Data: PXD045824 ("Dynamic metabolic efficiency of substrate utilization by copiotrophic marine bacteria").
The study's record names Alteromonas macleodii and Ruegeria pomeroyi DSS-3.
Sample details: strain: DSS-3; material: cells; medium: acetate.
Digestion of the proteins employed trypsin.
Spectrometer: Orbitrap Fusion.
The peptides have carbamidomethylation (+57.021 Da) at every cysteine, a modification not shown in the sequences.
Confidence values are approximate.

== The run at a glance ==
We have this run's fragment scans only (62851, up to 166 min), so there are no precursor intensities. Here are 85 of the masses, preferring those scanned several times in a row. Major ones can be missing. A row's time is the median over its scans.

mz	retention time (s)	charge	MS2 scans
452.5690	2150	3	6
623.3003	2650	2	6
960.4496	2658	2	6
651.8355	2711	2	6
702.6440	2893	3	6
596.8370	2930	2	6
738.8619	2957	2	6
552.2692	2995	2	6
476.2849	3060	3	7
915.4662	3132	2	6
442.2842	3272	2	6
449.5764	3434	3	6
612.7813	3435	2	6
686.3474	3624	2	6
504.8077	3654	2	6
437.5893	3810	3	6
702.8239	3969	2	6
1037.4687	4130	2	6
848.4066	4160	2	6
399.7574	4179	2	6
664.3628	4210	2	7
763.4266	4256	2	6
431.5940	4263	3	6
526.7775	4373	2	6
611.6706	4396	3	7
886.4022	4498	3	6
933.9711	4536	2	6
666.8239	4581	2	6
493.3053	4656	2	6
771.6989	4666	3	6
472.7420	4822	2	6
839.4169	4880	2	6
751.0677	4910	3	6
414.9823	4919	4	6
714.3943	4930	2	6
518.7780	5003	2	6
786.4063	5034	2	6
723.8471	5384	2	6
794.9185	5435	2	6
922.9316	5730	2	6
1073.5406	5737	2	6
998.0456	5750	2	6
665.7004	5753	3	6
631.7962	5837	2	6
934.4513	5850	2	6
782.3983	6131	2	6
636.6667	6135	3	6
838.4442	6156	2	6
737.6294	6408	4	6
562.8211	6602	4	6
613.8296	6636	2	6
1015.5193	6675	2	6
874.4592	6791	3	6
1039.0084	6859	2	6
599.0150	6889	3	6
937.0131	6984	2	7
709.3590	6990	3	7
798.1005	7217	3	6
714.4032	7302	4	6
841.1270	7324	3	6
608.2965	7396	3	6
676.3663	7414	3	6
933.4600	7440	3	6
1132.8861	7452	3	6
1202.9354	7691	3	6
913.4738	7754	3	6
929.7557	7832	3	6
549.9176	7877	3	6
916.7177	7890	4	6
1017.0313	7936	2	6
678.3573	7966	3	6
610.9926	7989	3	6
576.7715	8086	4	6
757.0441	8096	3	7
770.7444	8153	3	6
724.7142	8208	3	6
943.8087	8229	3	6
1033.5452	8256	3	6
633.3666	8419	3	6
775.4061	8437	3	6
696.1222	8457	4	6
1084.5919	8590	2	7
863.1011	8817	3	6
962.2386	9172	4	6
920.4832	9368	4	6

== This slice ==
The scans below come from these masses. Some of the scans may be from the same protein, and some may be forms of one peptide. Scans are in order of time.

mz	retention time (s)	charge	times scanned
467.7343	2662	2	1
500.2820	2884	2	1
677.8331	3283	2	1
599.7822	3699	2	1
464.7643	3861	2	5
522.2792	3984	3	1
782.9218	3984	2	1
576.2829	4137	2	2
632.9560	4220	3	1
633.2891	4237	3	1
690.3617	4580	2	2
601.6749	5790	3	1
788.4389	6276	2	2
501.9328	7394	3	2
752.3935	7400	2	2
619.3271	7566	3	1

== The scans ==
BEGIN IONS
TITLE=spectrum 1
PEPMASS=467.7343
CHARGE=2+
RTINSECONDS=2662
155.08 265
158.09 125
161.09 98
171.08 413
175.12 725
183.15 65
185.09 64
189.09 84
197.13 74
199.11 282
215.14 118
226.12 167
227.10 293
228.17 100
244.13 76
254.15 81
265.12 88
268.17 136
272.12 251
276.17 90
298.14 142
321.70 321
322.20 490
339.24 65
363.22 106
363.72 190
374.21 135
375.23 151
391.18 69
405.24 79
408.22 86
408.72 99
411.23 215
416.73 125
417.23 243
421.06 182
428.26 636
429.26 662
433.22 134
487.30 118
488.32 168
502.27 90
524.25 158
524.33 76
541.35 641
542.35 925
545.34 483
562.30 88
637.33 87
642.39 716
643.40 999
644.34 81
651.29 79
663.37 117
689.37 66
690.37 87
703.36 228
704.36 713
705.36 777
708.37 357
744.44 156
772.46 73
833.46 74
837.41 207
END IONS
Likeliest peptide: PEAIGYER (prob. 0.99)
Source protein: Enoyl-CoA hydratase/isomerase/3-hydroxyacyl-CoA dehydrogenase (SPO0772, Q5LVD0)
Labelled peaks: y1-NH3 158.09, y1 175.12, a2 199.11, b2 227.10, b3 298.14, y4 524.25, y5 637.33, y6 708.37, y7 837.41
Probably mixed in: STTPGLVTR (2+, m/z 466.26): b2 189.09, y2 276.17, y3 375.23, y4 488.32, y5 545.34, y6 642.39

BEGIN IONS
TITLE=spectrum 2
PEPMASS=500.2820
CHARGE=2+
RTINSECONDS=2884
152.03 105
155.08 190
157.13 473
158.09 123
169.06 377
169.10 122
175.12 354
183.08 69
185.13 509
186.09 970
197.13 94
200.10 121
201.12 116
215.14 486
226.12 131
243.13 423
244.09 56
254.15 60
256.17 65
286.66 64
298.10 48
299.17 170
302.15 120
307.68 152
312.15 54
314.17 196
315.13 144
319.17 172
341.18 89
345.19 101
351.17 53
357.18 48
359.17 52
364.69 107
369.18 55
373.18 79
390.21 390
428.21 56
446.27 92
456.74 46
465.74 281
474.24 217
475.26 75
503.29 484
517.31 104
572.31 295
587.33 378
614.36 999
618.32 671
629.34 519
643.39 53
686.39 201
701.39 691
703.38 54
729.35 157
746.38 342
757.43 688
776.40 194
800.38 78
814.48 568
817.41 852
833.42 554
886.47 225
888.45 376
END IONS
Likeliest peptide: GQLSPATAVR (prob. 0.99)
Source protein: Enoyl-CoA hydratase/isomerase/3-hydroxyacyl-CoA dehydrogenase (SPO0772, Q5LVD0)
Labelled peaks: a2 158.09, b2-NH3 169.06, y1 175.12, b2 186.09, b3 299.17, y6^2 307.68, internal PATA 341.18, internal SPAT 357.18, b4-NH3 369.18, y4 446.27, y5 517.31, y6 614.36, y7 701.39, y8 814.48
Probably mixed in: LAAQDIAGSR (2+, m/z 501.27): b2 185.13, b3 256.17, y3 319.17, y4 390.21, y5 503.29, y6 618.32, y7 746.38, y8 817.41, y9 888.45

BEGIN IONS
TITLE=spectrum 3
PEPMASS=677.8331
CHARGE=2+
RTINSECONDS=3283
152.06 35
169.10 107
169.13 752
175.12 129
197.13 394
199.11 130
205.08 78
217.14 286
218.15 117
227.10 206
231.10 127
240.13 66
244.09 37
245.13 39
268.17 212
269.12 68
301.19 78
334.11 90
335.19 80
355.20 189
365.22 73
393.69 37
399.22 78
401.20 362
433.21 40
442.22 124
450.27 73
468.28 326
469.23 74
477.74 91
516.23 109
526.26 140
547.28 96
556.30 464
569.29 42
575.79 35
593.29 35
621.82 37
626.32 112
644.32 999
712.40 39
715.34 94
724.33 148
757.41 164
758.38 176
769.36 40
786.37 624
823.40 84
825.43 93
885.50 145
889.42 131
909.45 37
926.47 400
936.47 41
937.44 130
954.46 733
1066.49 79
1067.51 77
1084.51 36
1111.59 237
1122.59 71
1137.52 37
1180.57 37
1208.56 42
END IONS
Likeliest peptide: RYMAAMVNEAAK (prob. 0.90)
Source protein: Enoyl-CoA hydratase/isomerase/3-hydroxyacyl-CoA dehydrogenase (SPO0772, Q5LVD0)
Labelled peaks: y2 218.15, y4-NH3 401.20, b8^2 469.23, b5 593.29, b6 724.33, b7 823.40, a8 909.45, b8 937.44, b9 1066.49, b10 1137.52, b11 1208.56
Probably mixed in: LMPEKLPPDTSK (2+, m/z 678.36): b2 245.13, y3 335.19, y6 644.32, y7 757.41, b10 1122.59

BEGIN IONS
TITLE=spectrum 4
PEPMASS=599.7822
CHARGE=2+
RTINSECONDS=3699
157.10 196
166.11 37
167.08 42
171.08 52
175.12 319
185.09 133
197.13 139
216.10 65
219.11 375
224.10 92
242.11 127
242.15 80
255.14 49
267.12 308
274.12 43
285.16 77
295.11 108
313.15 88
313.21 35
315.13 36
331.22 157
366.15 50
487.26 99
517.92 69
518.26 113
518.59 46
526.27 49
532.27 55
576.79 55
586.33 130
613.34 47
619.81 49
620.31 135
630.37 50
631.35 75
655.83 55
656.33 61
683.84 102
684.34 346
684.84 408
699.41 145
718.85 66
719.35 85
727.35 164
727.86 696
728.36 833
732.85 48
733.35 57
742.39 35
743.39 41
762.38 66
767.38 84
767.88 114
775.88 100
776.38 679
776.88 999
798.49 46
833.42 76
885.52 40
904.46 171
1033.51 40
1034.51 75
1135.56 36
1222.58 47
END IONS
Likeliest peptide: YMAAMVNEAAK (prob. 0.90)
Source protein: Enoyl-CoA hydratase/isomerase/3-hydroxyacyl-CoA dehydrogenase (SPO0772, Q5LVD0)
Labelled peaks: a2 267.12, b2 295.11, b3 366.15, y10^2 518.26, y5 532.27, y7 762.38, y8 833.42, y9 904.46

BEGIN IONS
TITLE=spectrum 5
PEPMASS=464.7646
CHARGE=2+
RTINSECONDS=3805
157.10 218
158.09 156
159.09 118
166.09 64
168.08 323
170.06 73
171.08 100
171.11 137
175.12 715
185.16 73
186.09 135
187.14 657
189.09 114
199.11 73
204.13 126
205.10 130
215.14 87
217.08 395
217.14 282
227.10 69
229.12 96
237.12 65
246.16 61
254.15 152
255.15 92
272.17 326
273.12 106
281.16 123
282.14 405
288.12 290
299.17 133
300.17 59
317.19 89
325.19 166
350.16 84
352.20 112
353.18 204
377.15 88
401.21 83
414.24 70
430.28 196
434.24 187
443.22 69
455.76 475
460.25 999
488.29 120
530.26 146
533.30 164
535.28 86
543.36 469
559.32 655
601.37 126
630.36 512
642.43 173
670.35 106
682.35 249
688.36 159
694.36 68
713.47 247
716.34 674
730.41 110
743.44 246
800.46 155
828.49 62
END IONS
Likeliest peptide: QGLAVGLDR (prob. 0.99)
Source protein: Enoyl-CoA hydratase/isomerase/3-hydroxyacyl-CoA dehydrogenase (SPO0772, Q5LVD0)
Labelled peaks: internal VG 157.10, a2 158.09, b2-H2O 168.08, internal GL 171.11, y1 175.12, b2 186.09, internal LD 229.12, y2-NH3 273.12, b3-H2O 281.16, b3-NH3 282.14, b3 299.17, b4-H2O 352.20, b4-NH3 353.18, y4-NH3 443.22, p-H2O^2 455.76, y4 460.25, y5 559.32, y6 630.36, y7 743.44, y8 800.46
Probably mixed in: TDAVLLAAR (2+, m/z 465.27): b2 217.08, y2 246.16, b3 288.12, y4 430.28, y5 543.36, y6 642.43, y7 713.47, y8 828.49

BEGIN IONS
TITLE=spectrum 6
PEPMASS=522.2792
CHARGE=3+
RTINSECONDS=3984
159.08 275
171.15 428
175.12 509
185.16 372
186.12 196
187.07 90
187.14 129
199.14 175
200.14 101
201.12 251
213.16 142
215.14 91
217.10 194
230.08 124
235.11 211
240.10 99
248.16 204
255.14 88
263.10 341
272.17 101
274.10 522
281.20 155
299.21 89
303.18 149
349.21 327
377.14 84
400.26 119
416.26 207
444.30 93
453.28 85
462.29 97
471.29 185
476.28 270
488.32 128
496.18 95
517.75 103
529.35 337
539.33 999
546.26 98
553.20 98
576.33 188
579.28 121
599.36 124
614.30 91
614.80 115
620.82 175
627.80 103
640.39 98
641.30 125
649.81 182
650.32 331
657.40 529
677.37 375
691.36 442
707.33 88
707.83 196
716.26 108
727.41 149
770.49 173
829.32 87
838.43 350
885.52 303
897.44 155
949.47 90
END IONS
Likeliest peptide: GKLTAQQFDNLTTK (prob. 0.90)
Source protein: Enoyl-CoA hydratase/isomerase/3-hydroxyacyl-CoA dehydrogenase (SPO0772, Q5LVD0)
Labelled peaks: b2 186.12, y2 248.16, b3-H2O 281.20, b3 299.21, y3 349.21, internal FDN 377.14, b4 400.26, b5-H2O 453.28, y4 462.29, b5 471.29, y5 576.33, b6 599.36, y6 691.36, b7 727.41, y7 838.43, y8-NH3 949.47
Probably mixed in: SADIQLIQR (2+, m/z 522.30): b2 159.08, y1 175.12, b3 274.10, y2 303.18, y3 416.26, y4 529.35, y5 657.40, y6 770.49, y7 885.52

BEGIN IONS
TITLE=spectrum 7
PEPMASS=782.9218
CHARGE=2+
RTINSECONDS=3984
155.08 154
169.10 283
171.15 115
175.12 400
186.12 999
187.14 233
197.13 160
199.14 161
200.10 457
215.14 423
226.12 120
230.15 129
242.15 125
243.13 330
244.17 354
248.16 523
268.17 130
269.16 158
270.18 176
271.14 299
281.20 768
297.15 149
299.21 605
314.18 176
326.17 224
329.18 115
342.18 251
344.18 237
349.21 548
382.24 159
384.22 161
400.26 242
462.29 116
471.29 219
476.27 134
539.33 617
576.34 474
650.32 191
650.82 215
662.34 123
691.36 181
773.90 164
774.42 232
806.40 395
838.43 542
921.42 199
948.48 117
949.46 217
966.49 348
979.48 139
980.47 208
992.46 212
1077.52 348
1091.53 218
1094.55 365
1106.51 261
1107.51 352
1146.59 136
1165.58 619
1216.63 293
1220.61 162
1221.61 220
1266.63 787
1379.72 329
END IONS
The same neutral mass as scan 6, at another charge and at about the same time. Recurring here: that scan's b4, b5, y2, y3, y4, y5, y6 and y7.
Likeliest peptide: GKLTAQQFDNLTTK (prob. 0.99)
Source protein: Enoyl-CoA hydratase/isomerase/3-hydroxyacyl-CoA dehydrogenase (SPO0772, Q5LVD0)
Labelled peaks: b2-NH3 169.10, b2 186.12, internal LT-CO 187.14, internal LT-H2O 197.13, internal AQ 200.10, internal LT 215.14, y2-H2O 230.15, y2 248.16, b3-H2O 281.20, b3 299.21, internal NLT 329.18, y3 349.21, b4-H2O 382.24, b4 400.26, y4 462.29, b5 471.29, y5 576.34, y6 691.36, y7 838.43, y8-H2O 948.48, y8-NH3 949.46, y8 966.49, y9-NH3 1077.52, y9 1094.55, y10 1165.58, b11 1216.63, y11 1266.63, y12 1379.72
Probably mixed in: IETLNADGSGSLTER (2+, m/z 781.88): y1 175.12, b2 243.13, b3 344.18, y6 662.34, y8 806.40, y9 921.42, y10 992.46, y11 1106.51

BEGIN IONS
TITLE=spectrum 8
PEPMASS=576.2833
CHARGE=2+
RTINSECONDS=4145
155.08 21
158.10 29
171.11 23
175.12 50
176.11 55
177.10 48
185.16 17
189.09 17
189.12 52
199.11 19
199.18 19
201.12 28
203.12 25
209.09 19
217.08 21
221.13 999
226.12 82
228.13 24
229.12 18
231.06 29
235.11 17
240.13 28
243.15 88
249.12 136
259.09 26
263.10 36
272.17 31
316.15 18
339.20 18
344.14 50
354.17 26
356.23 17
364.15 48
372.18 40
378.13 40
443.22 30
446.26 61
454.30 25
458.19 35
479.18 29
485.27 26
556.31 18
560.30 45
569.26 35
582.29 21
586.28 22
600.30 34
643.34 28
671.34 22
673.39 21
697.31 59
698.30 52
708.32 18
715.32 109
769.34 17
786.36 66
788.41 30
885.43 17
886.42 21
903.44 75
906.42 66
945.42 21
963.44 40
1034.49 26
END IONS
Likeliest peptide: TFDDLNKEAV (prob. 0.99)
Source protein: Enoyl-CoA hydratase/isomerase/3-hydroxyacyl-CoA dehydrogenase (SPO0772, Q5LVD0)
Labelled peaks: y2-H2O 171.11, y2 189.12, internal DL-CO 201.12, a2 221.13, internal LN 228.13, internal DL 229.12, internal DD 231.06, internal FD-CO 235.11, internal NK 243.15, b2 249.12, internal FD 263.10, internal DDL 344.14, internal NKE-H2O 354.17, internal LNK 356.23, b3 364.15, internal NKE 372.18, internal FDD 378.13, y8-H2O^2 443.22, y4 446.26, internal DDLN 458.19, b4 479.18, internal LNKE 485.27, y5 560.30, y6 673.39, y7 788.41, y8-H2O 885.43, y8-NH3 886.42, y8 903.44, b8-H2O 945.42, b8 963.44

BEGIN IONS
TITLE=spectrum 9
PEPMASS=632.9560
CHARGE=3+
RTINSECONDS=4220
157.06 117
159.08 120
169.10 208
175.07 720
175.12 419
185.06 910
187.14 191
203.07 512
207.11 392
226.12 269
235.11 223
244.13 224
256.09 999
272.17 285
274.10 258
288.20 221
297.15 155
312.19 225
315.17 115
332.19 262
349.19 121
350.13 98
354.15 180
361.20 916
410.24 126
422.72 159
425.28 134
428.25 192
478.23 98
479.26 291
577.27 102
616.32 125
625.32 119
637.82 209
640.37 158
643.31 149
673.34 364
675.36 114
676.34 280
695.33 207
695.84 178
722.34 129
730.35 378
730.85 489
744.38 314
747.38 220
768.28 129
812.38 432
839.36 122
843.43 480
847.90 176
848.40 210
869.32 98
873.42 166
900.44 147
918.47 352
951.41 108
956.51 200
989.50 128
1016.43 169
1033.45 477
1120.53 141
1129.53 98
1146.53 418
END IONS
Likeliest peptide: DSAYADKLCEAGHFGQK (prob. 0.99)
Source protein: Enoyl-CoA hydratase/isomerase/3-hydroxyacyl-CoA dehydrogenase (SPO0772, Q5LVD0)
Labelled peaks: internal SA 159.08, a2 175.07, b2-H2O 185.06, b2 203.07, internal AY-CO 207.11, internal AY 235.11, internal DK 244.13, b3-H2O 256.09, b3 274.10, y3-NH3 315.17, y3 332.19, internal YAD 350.13, internal ADKL 428.25, internal YADK 478.23, y4 479.26, y5 616.32, y11^2 637.82, y6 673.34, y12^2 695.33, y13-NH3^2 722.34, y13^2 730.85, y7 744.38, y14^2 812.38, y15^2 847.90, y15^2 iso1 848.40, y8 873.42, y9-NH3 1016.43, y9 1033.45, y10 1146.53

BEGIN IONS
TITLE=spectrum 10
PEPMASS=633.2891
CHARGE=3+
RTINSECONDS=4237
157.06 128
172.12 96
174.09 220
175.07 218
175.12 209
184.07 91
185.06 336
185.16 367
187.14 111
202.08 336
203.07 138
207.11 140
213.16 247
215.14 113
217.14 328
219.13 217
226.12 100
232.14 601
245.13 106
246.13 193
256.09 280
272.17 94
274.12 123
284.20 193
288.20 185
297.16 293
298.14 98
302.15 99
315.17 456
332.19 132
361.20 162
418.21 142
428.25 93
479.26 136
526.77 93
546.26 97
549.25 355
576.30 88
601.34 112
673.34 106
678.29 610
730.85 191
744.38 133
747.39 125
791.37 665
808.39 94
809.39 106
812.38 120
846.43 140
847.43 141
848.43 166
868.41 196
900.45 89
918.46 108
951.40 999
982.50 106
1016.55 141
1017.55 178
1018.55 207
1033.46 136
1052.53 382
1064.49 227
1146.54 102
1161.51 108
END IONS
Likeliest peptide: DSAYADKLCEAGHFGQK picked at isotope +1 (prob. 0.99)
Source protein: Enoyl-CoA hydratase/isomerase/3-hydroxyacyl-CoA dehydrogenase (SPO0772, Q5LVD0)
Labelled peaks: a2 175.07, b2-H2O 185.06, b2 203.07, b3-H2O 256.09, y3-NH3 315.17, y3 332.19, y4 479.26, y6 673.34, y13^2 730.85, y7 744.38, y14^2 812.38, y9 1033.46, y10 1146.54

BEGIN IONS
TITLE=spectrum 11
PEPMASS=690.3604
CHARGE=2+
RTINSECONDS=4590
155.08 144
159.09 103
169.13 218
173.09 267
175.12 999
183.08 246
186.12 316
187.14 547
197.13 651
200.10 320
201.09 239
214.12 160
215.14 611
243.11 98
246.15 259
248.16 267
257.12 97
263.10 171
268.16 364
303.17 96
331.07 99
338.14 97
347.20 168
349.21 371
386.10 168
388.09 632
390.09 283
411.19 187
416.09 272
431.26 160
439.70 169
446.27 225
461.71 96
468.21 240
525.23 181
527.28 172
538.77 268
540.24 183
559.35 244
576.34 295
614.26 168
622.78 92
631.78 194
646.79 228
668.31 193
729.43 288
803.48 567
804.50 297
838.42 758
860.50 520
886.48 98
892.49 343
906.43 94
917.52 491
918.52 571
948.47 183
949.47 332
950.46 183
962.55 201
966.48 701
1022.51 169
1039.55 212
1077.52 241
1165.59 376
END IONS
Relative to scan 6, this peptide measures about 185.11 Da lighter. Shared peaks include that scan's y2, y3, y5 and y7.
Likeliest peptide: LTAQQFDNLTTK (prob. 0.99)
Source protein: Enoyl-CoA hydratase/isomerase/3-hydroxyacyl-CoA dehydrogenase (SPO0772, Q5LVD0)
Labelled peaks: a2 187.14, b2-H2O 197.13, b2 215.14, y2 248.16, b3-H2O 268.16, y3 349.21, y9-H2O^2 538.77, y5 576.34, y7 838.42, y8-H2O 948.47, y8-NH3 949.47, y8 966.48, y9-NH3 1077.52, y10 1165.59

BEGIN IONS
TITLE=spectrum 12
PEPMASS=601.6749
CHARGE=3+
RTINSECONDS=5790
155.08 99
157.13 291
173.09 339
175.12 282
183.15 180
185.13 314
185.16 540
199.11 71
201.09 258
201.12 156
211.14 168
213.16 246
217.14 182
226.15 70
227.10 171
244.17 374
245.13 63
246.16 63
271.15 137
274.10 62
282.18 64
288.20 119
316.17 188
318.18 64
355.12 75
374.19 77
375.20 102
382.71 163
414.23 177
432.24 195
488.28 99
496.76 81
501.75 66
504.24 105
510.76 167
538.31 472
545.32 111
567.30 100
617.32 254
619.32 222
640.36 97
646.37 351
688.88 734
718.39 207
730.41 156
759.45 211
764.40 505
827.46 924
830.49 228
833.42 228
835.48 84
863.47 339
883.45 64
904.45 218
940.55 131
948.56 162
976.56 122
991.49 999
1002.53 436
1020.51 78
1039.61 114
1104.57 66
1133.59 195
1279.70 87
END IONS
Likeliest peptide: ARVPNPEVLPLIEAER (prob. 0.99)
Source protein: Enoyl-CoA hydratase/isomerase/3-hydroxyacyl-CoA dehydrogenase (SPO0772, Q5LVD0)
Labelled peaks: y1 175.12, b6^2 318.18, b7-NH3^2 374.19, y3 375.20, b7^2 382.71, y7^2 414.23, b8^2 432.24, y4 504.24, b5 538.31, y5 617.32, y6 730.41, b7 764.40, y7 827.46, a8 835.48, b8 863.47, y8 940.55, a9 948.56, b9 976.56, y9 1039.61

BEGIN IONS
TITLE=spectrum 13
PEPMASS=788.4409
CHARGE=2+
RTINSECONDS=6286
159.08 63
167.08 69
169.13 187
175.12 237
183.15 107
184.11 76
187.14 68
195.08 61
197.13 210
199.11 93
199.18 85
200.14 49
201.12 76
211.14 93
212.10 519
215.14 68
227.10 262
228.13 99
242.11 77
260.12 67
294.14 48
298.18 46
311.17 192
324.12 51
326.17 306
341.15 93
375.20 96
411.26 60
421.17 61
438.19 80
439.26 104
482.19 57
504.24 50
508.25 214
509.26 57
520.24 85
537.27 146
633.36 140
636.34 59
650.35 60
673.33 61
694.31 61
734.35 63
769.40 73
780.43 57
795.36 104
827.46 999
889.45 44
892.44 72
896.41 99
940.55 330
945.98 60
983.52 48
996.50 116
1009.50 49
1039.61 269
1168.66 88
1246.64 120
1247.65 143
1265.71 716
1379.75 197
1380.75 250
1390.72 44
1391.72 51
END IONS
Relative to scan 12, the neutral mass is about 227.14 Da lighter. Shared peaks include scan 12's y1, y3, y4, y7, y8 and y9. Moved by the same mass: scan 12's b5 to 311.17 (b3 here), b7 to 537.27 (b5 here), b8 to 636.34 (b6 here).
Likeliest peptide: VPNPEVLPLIEAER (prob. 0.99)
Source protein: Enoyl-CoA hydratase/isomerase/3-hydroxyacyl-CoA dehydrogenase (SPO0772, Q5LVD0)
Labelled peaks: a2 169.13, y1 175.12, internal LP-CO 183.15, internal PN-CO 184.11, b2 197.13, internal PE-CO 199.11, internal LP 211.14, internal PN 212.10, internal PE 227.10, b3-NH3 294.14, b3 311.17, internal PEV 326.17, internal NPE 341.15, y3 375.20, internal PEVL 439.26, y4 504.24, b5-NH3 520.24, b5 537.27, y11^2 633.36, b6 636.34, internal PNPEVL 650.35, y7 827.46, y8 940.55, y9 1039.61, y10 1168.66, y11 1265.71, y12 1379.75, y12 iso1 1380.75

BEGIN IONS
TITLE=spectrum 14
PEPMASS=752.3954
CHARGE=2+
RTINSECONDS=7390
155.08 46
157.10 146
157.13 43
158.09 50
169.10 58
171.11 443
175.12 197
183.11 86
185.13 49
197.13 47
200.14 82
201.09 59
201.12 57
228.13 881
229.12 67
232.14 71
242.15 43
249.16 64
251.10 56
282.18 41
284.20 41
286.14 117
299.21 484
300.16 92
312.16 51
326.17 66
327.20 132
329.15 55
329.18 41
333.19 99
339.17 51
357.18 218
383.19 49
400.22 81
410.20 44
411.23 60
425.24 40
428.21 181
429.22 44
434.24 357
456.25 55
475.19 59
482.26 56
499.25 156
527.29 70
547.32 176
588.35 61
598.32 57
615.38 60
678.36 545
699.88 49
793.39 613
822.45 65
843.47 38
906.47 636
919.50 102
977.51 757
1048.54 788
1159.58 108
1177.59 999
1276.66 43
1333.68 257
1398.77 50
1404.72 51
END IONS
Likeliest peptide: VAGVEAALDMITTGR (prob. 0.99)
Source protein: Enoyl-CoA hydratase/isomerase/3-hydroxyacyl-CoA dehydrogenase (SPO0772, Q5LVD0)
Labelled peaks: internal GV 157.10, internal AL-CO 157.13, y1-NH3 158.09, b2 171.11, y1 175.12, internal AL 185.13, a3 200.14, internal EA 201.09, b3 228.13, y2 232.14, internal GVE 286.14, a4 299.21, internal VEA 300.16, b4 327.20, y3 333.19, internal AGVE 357.18, y4 434.24, b5 456.25, b6 527.29, y5 547.32, b7 598.32, y6 678.36, y7 793.39, y8 906.47, y9 977.51, y10 1048.54, y11-H2O 1159.58, y11 1177.59, y12 1276.66, y13 1333.68, y14 1404.72

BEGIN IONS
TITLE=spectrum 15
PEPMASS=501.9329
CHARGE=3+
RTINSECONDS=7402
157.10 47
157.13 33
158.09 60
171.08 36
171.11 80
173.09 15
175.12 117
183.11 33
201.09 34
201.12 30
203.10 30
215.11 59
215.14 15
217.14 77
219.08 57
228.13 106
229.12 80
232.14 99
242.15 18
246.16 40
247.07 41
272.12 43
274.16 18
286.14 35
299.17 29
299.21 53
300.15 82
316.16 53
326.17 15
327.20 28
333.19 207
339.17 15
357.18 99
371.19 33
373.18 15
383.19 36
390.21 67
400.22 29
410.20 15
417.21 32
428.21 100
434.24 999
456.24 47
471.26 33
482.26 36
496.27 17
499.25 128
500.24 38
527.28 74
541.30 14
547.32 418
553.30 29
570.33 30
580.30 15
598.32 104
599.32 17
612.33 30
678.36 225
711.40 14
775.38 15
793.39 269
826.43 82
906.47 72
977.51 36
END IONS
The same neutral mass as scan 14, at another charge and at about the same time. Recurring here: that scan's y2, y3, y4, y5, y6, y7, y8 and y9.
Likeliest peptide: VAGVEAALDMITTGR (prob. 0.99)
Source protein: Enoyl-CoA hydratase/isomerase/3-hydroxyacyl-CoA dehydrogenase (SPO0772, Q5LVD0)
Labelled peaks: internal GV 157.10, y1-NH3 158.09, b2 171.11, internal EA-CO 173.09, y1 175.12, internal EA 201.09, internal VE-CO 201.12, internal TT 203.10, y2-NH3 215.11, internal IT 215.14, internal DM-CO 219.08, b3 228.13, internal VE 229.12, y2 232.14, internal DM 247.07, internal EAA 272.12, y5^2 274.16, internal GVE 286.14, a4 299.21, internal VEA 300.15, y3-NH3 316.16, b4 327.20, y3 333.19, internal AGVE 357.18, internal VEAA 371.19, y4-NH3 417.21, y4 434.24, b5 456.24, b6 527.28, y5 547.32, a7 570.33, b7 598.32, y6 678.36, b8 711.40, y7-H2O 775.38, y7 793.39, b9 826.43, y8 906.47, y9 977.51

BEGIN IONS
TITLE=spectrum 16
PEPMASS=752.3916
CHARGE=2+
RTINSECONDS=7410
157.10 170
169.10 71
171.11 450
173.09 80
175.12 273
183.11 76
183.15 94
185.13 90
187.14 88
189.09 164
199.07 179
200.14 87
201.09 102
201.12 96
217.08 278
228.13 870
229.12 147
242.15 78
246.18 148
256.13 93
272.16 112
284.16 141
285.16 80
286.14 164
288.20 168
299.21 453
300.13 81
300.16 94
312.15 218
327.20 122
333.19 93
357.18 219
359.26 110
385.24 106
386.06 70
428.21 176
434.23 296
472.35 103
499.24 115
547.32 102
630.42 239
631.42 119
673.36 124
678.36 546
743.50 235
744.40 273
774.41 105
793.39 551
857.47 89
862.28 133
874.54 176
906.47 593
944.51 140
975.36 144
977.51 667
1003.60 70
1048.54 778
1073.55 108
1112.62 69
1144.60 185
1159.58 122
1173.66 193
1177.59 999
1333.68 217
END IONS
The same precursor as scan 14 and at about the same time. Shared peaks include scan 14's y5, y6, y7, y8, y9, y10, y11 and y13.
Likeliest peptide: VAGVEAALDMITTGR (prob. 0.99)
Source protein: Enoyl-CoA hydratase/isomerase/3-hydroxyacyl-CoA dehydrogenase (SPO0772, Q5LVD0)
Labelled peaks: internal GV 157.10, b2 171.11, internal EA-CO 173.09, y1 175.12, internal AL 185.13, a3 200.14, internal EA 201.09, internal VE-CO 201.12, b3 228.13, internal VE 229.12, internal GVE 286.14, a4 299.21, internal VEA 300.16, b4 327.20, y3 333.19, internal AGVE 357.18, y4 434.23, y5 547.32, y6 678.36, y7 793.39, y8 906.47, y9 977.51, y10 1048.54, y11-H2O 1159.58, y11 1177.59, y13 1333.68
Probably mixed in: DTLGNQMISALLVK (2+, m/z 751.92): b2 217.08, y2 246.18, y3 359.26, y4 472.35, y6 630.42, y7 743.50, y8 874.54, y11 1173.66

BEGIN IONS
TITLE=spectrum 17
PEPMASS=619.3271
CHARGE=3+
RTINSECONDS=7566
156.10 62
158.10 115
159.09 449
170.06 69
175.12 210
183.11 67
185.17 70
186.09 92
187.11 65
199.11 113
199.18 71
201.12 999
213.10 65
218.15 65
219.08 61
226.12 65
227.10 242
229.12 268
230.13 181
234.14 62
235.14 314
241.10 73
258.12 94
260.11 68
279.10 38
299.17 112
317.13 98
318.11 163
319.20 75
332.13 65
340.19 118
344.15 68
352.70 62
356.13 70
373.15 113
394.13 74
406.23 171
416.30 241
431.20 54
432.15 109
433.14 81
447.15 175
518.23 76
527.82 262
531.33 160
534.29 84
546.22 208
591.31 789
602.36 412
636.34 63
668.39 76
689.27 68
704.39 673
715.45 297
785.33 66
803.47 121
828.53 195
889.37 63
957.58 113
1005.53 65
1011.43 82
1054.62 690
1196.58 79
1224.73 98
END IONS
Likeliest peptide: WADMQGLPELLADIKR (prob. 0.99)
Source protein: Enoyl-CoA hydratase/isomerase/3-hydroxyacyl-CoA dehydrogenase (SPO0772, Q5LVD0)
Labelled peaks: imm W 159.09, y1 175.12, a2 230.13, b2 258.12, internal QGL 299.17, internal MQG 317.13, internal ADM 318.11, internal LPE 340.19, b3 373.15, y3 416.30, y9^2 527.82, y4 531.33, y5 602.36, y12-NH3^2 668.39, b6 689.27, y6 715.45, b7-NH3 785.33, y7 828.53, y8 957.58, b9-NH3 1011.43, y9 1054.62, y11 1224.73

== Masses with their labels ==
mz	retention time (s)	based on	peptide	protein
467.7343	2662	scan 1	PEAIGYER	Enoyl-CoA hydratase/isomerase/3-hydroxyacyl-CoA dehydrogenase (Q5LVD0)
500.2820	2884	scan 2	GQLSPATAVR	Enoyl-CoA hydratase/isomerase/3-hydroxyacyl-CoA dehydrogenase (Q5LVD0)
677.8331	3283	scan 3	RYMAAMVNEAAK	Enoyl-CoA hydratase/isomerase/3-hydroxyacyl-CoA dehydrogenase (Q5LVD0)
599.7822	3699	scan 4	YMAAMVNEAAK	Enoyl-CoA hydratase/isomerase/3-hydroxyacyl-CoA dehydrogenase (Q5LVD0)
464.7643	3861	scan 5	QGLAVGLDR	Enoyl-CoA hydratase/isomerase/3-hydroxyacyl-CoA dehydrogenase (Q5LVD0)
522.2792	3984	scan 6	GKLTAQQFDNLTTK	Enoyl-CoA hydratase/isomerase/3-hydroxyacyl-CoA dehydrogenase (Q5LVD0)
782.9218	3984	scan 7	GKLTAQQFDNLTTK	Enoyl-CoA hydratase/isomerase/3-hydroxyacyl-CoA dehydrogenase (Q5LVD0)
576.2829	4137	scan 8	TFDDLNKEAV	Enoyl-CoA hydratase/isomerase/3-hydroxyacyl-CoA dehydrogenase (Q5LVD0)
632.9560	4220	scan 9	DSAYADKLCEAGHFGQK	Enoyl-CoA hydratase/isomerase/3-hydroxyacyl-CoA dehydrogenase (Q5LVD0)
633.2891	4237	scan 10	DSAYADKLCEAGHFGQK picked at isotope +1	Enoyl-CoA hydratase/isomerase/3-hydroxyacyl-CoA dehydrogenase (Q5LVD0)
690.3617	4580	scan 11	LTAQQFDNLTTK	Enoyl-CoA hydratase/isomerase/3-hydroxyacyl-CoA dehydrogenase (Q5LVD0)
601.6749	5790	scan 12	ARVPNPEVLPLIEAER	Enoyl-CoA hydratase/isomerase/3-hydroxyacyl-CoA dehydrogenase (Q5LVD0)
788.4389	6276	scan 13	VPNPEVLPLIEAER	Enoyl-CoA hydratase/isomerase/3-hydroxyacyl-CoA dehydrogenase (Q5LVD0)
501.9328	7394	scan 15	VAGVEAALDMITTGR	Enoyl-CoA hydratase/isomerase/3-hydroxyacyl-CoA dehydrogenase (Q5LVD0)
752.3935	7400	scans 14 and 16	VAGVEAALDMITTGR	Enoyl-CoA hydratase/isomerase/3-hydroxyacyl-CoA dehydrogenase (Q5LVD0)
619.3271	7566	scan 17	WADMQGLPELLADIKR	Enoyl-CoA hydratase/isomerase/3-hydroxyacyl-CoA dehydrogenase (Q5LVD0)

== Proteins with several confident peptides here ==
- Scans 1, 2, 3, 4, 5, 6, 7, 8, 9, 10, 11, 12, 13, 14, 15, 16 and 17: 13 peptides of Enoyl-CoA hydratase/isomerase/3-hydroxyacyl-CoA dehydrogenase (SPO0772, Q5LVD0). These scans cover residues 2-9, 32-40, 142-156, 222-231, 343-356, 543-559, 573-588, 606-617, 650-665 and 689-698 of its 698 residues.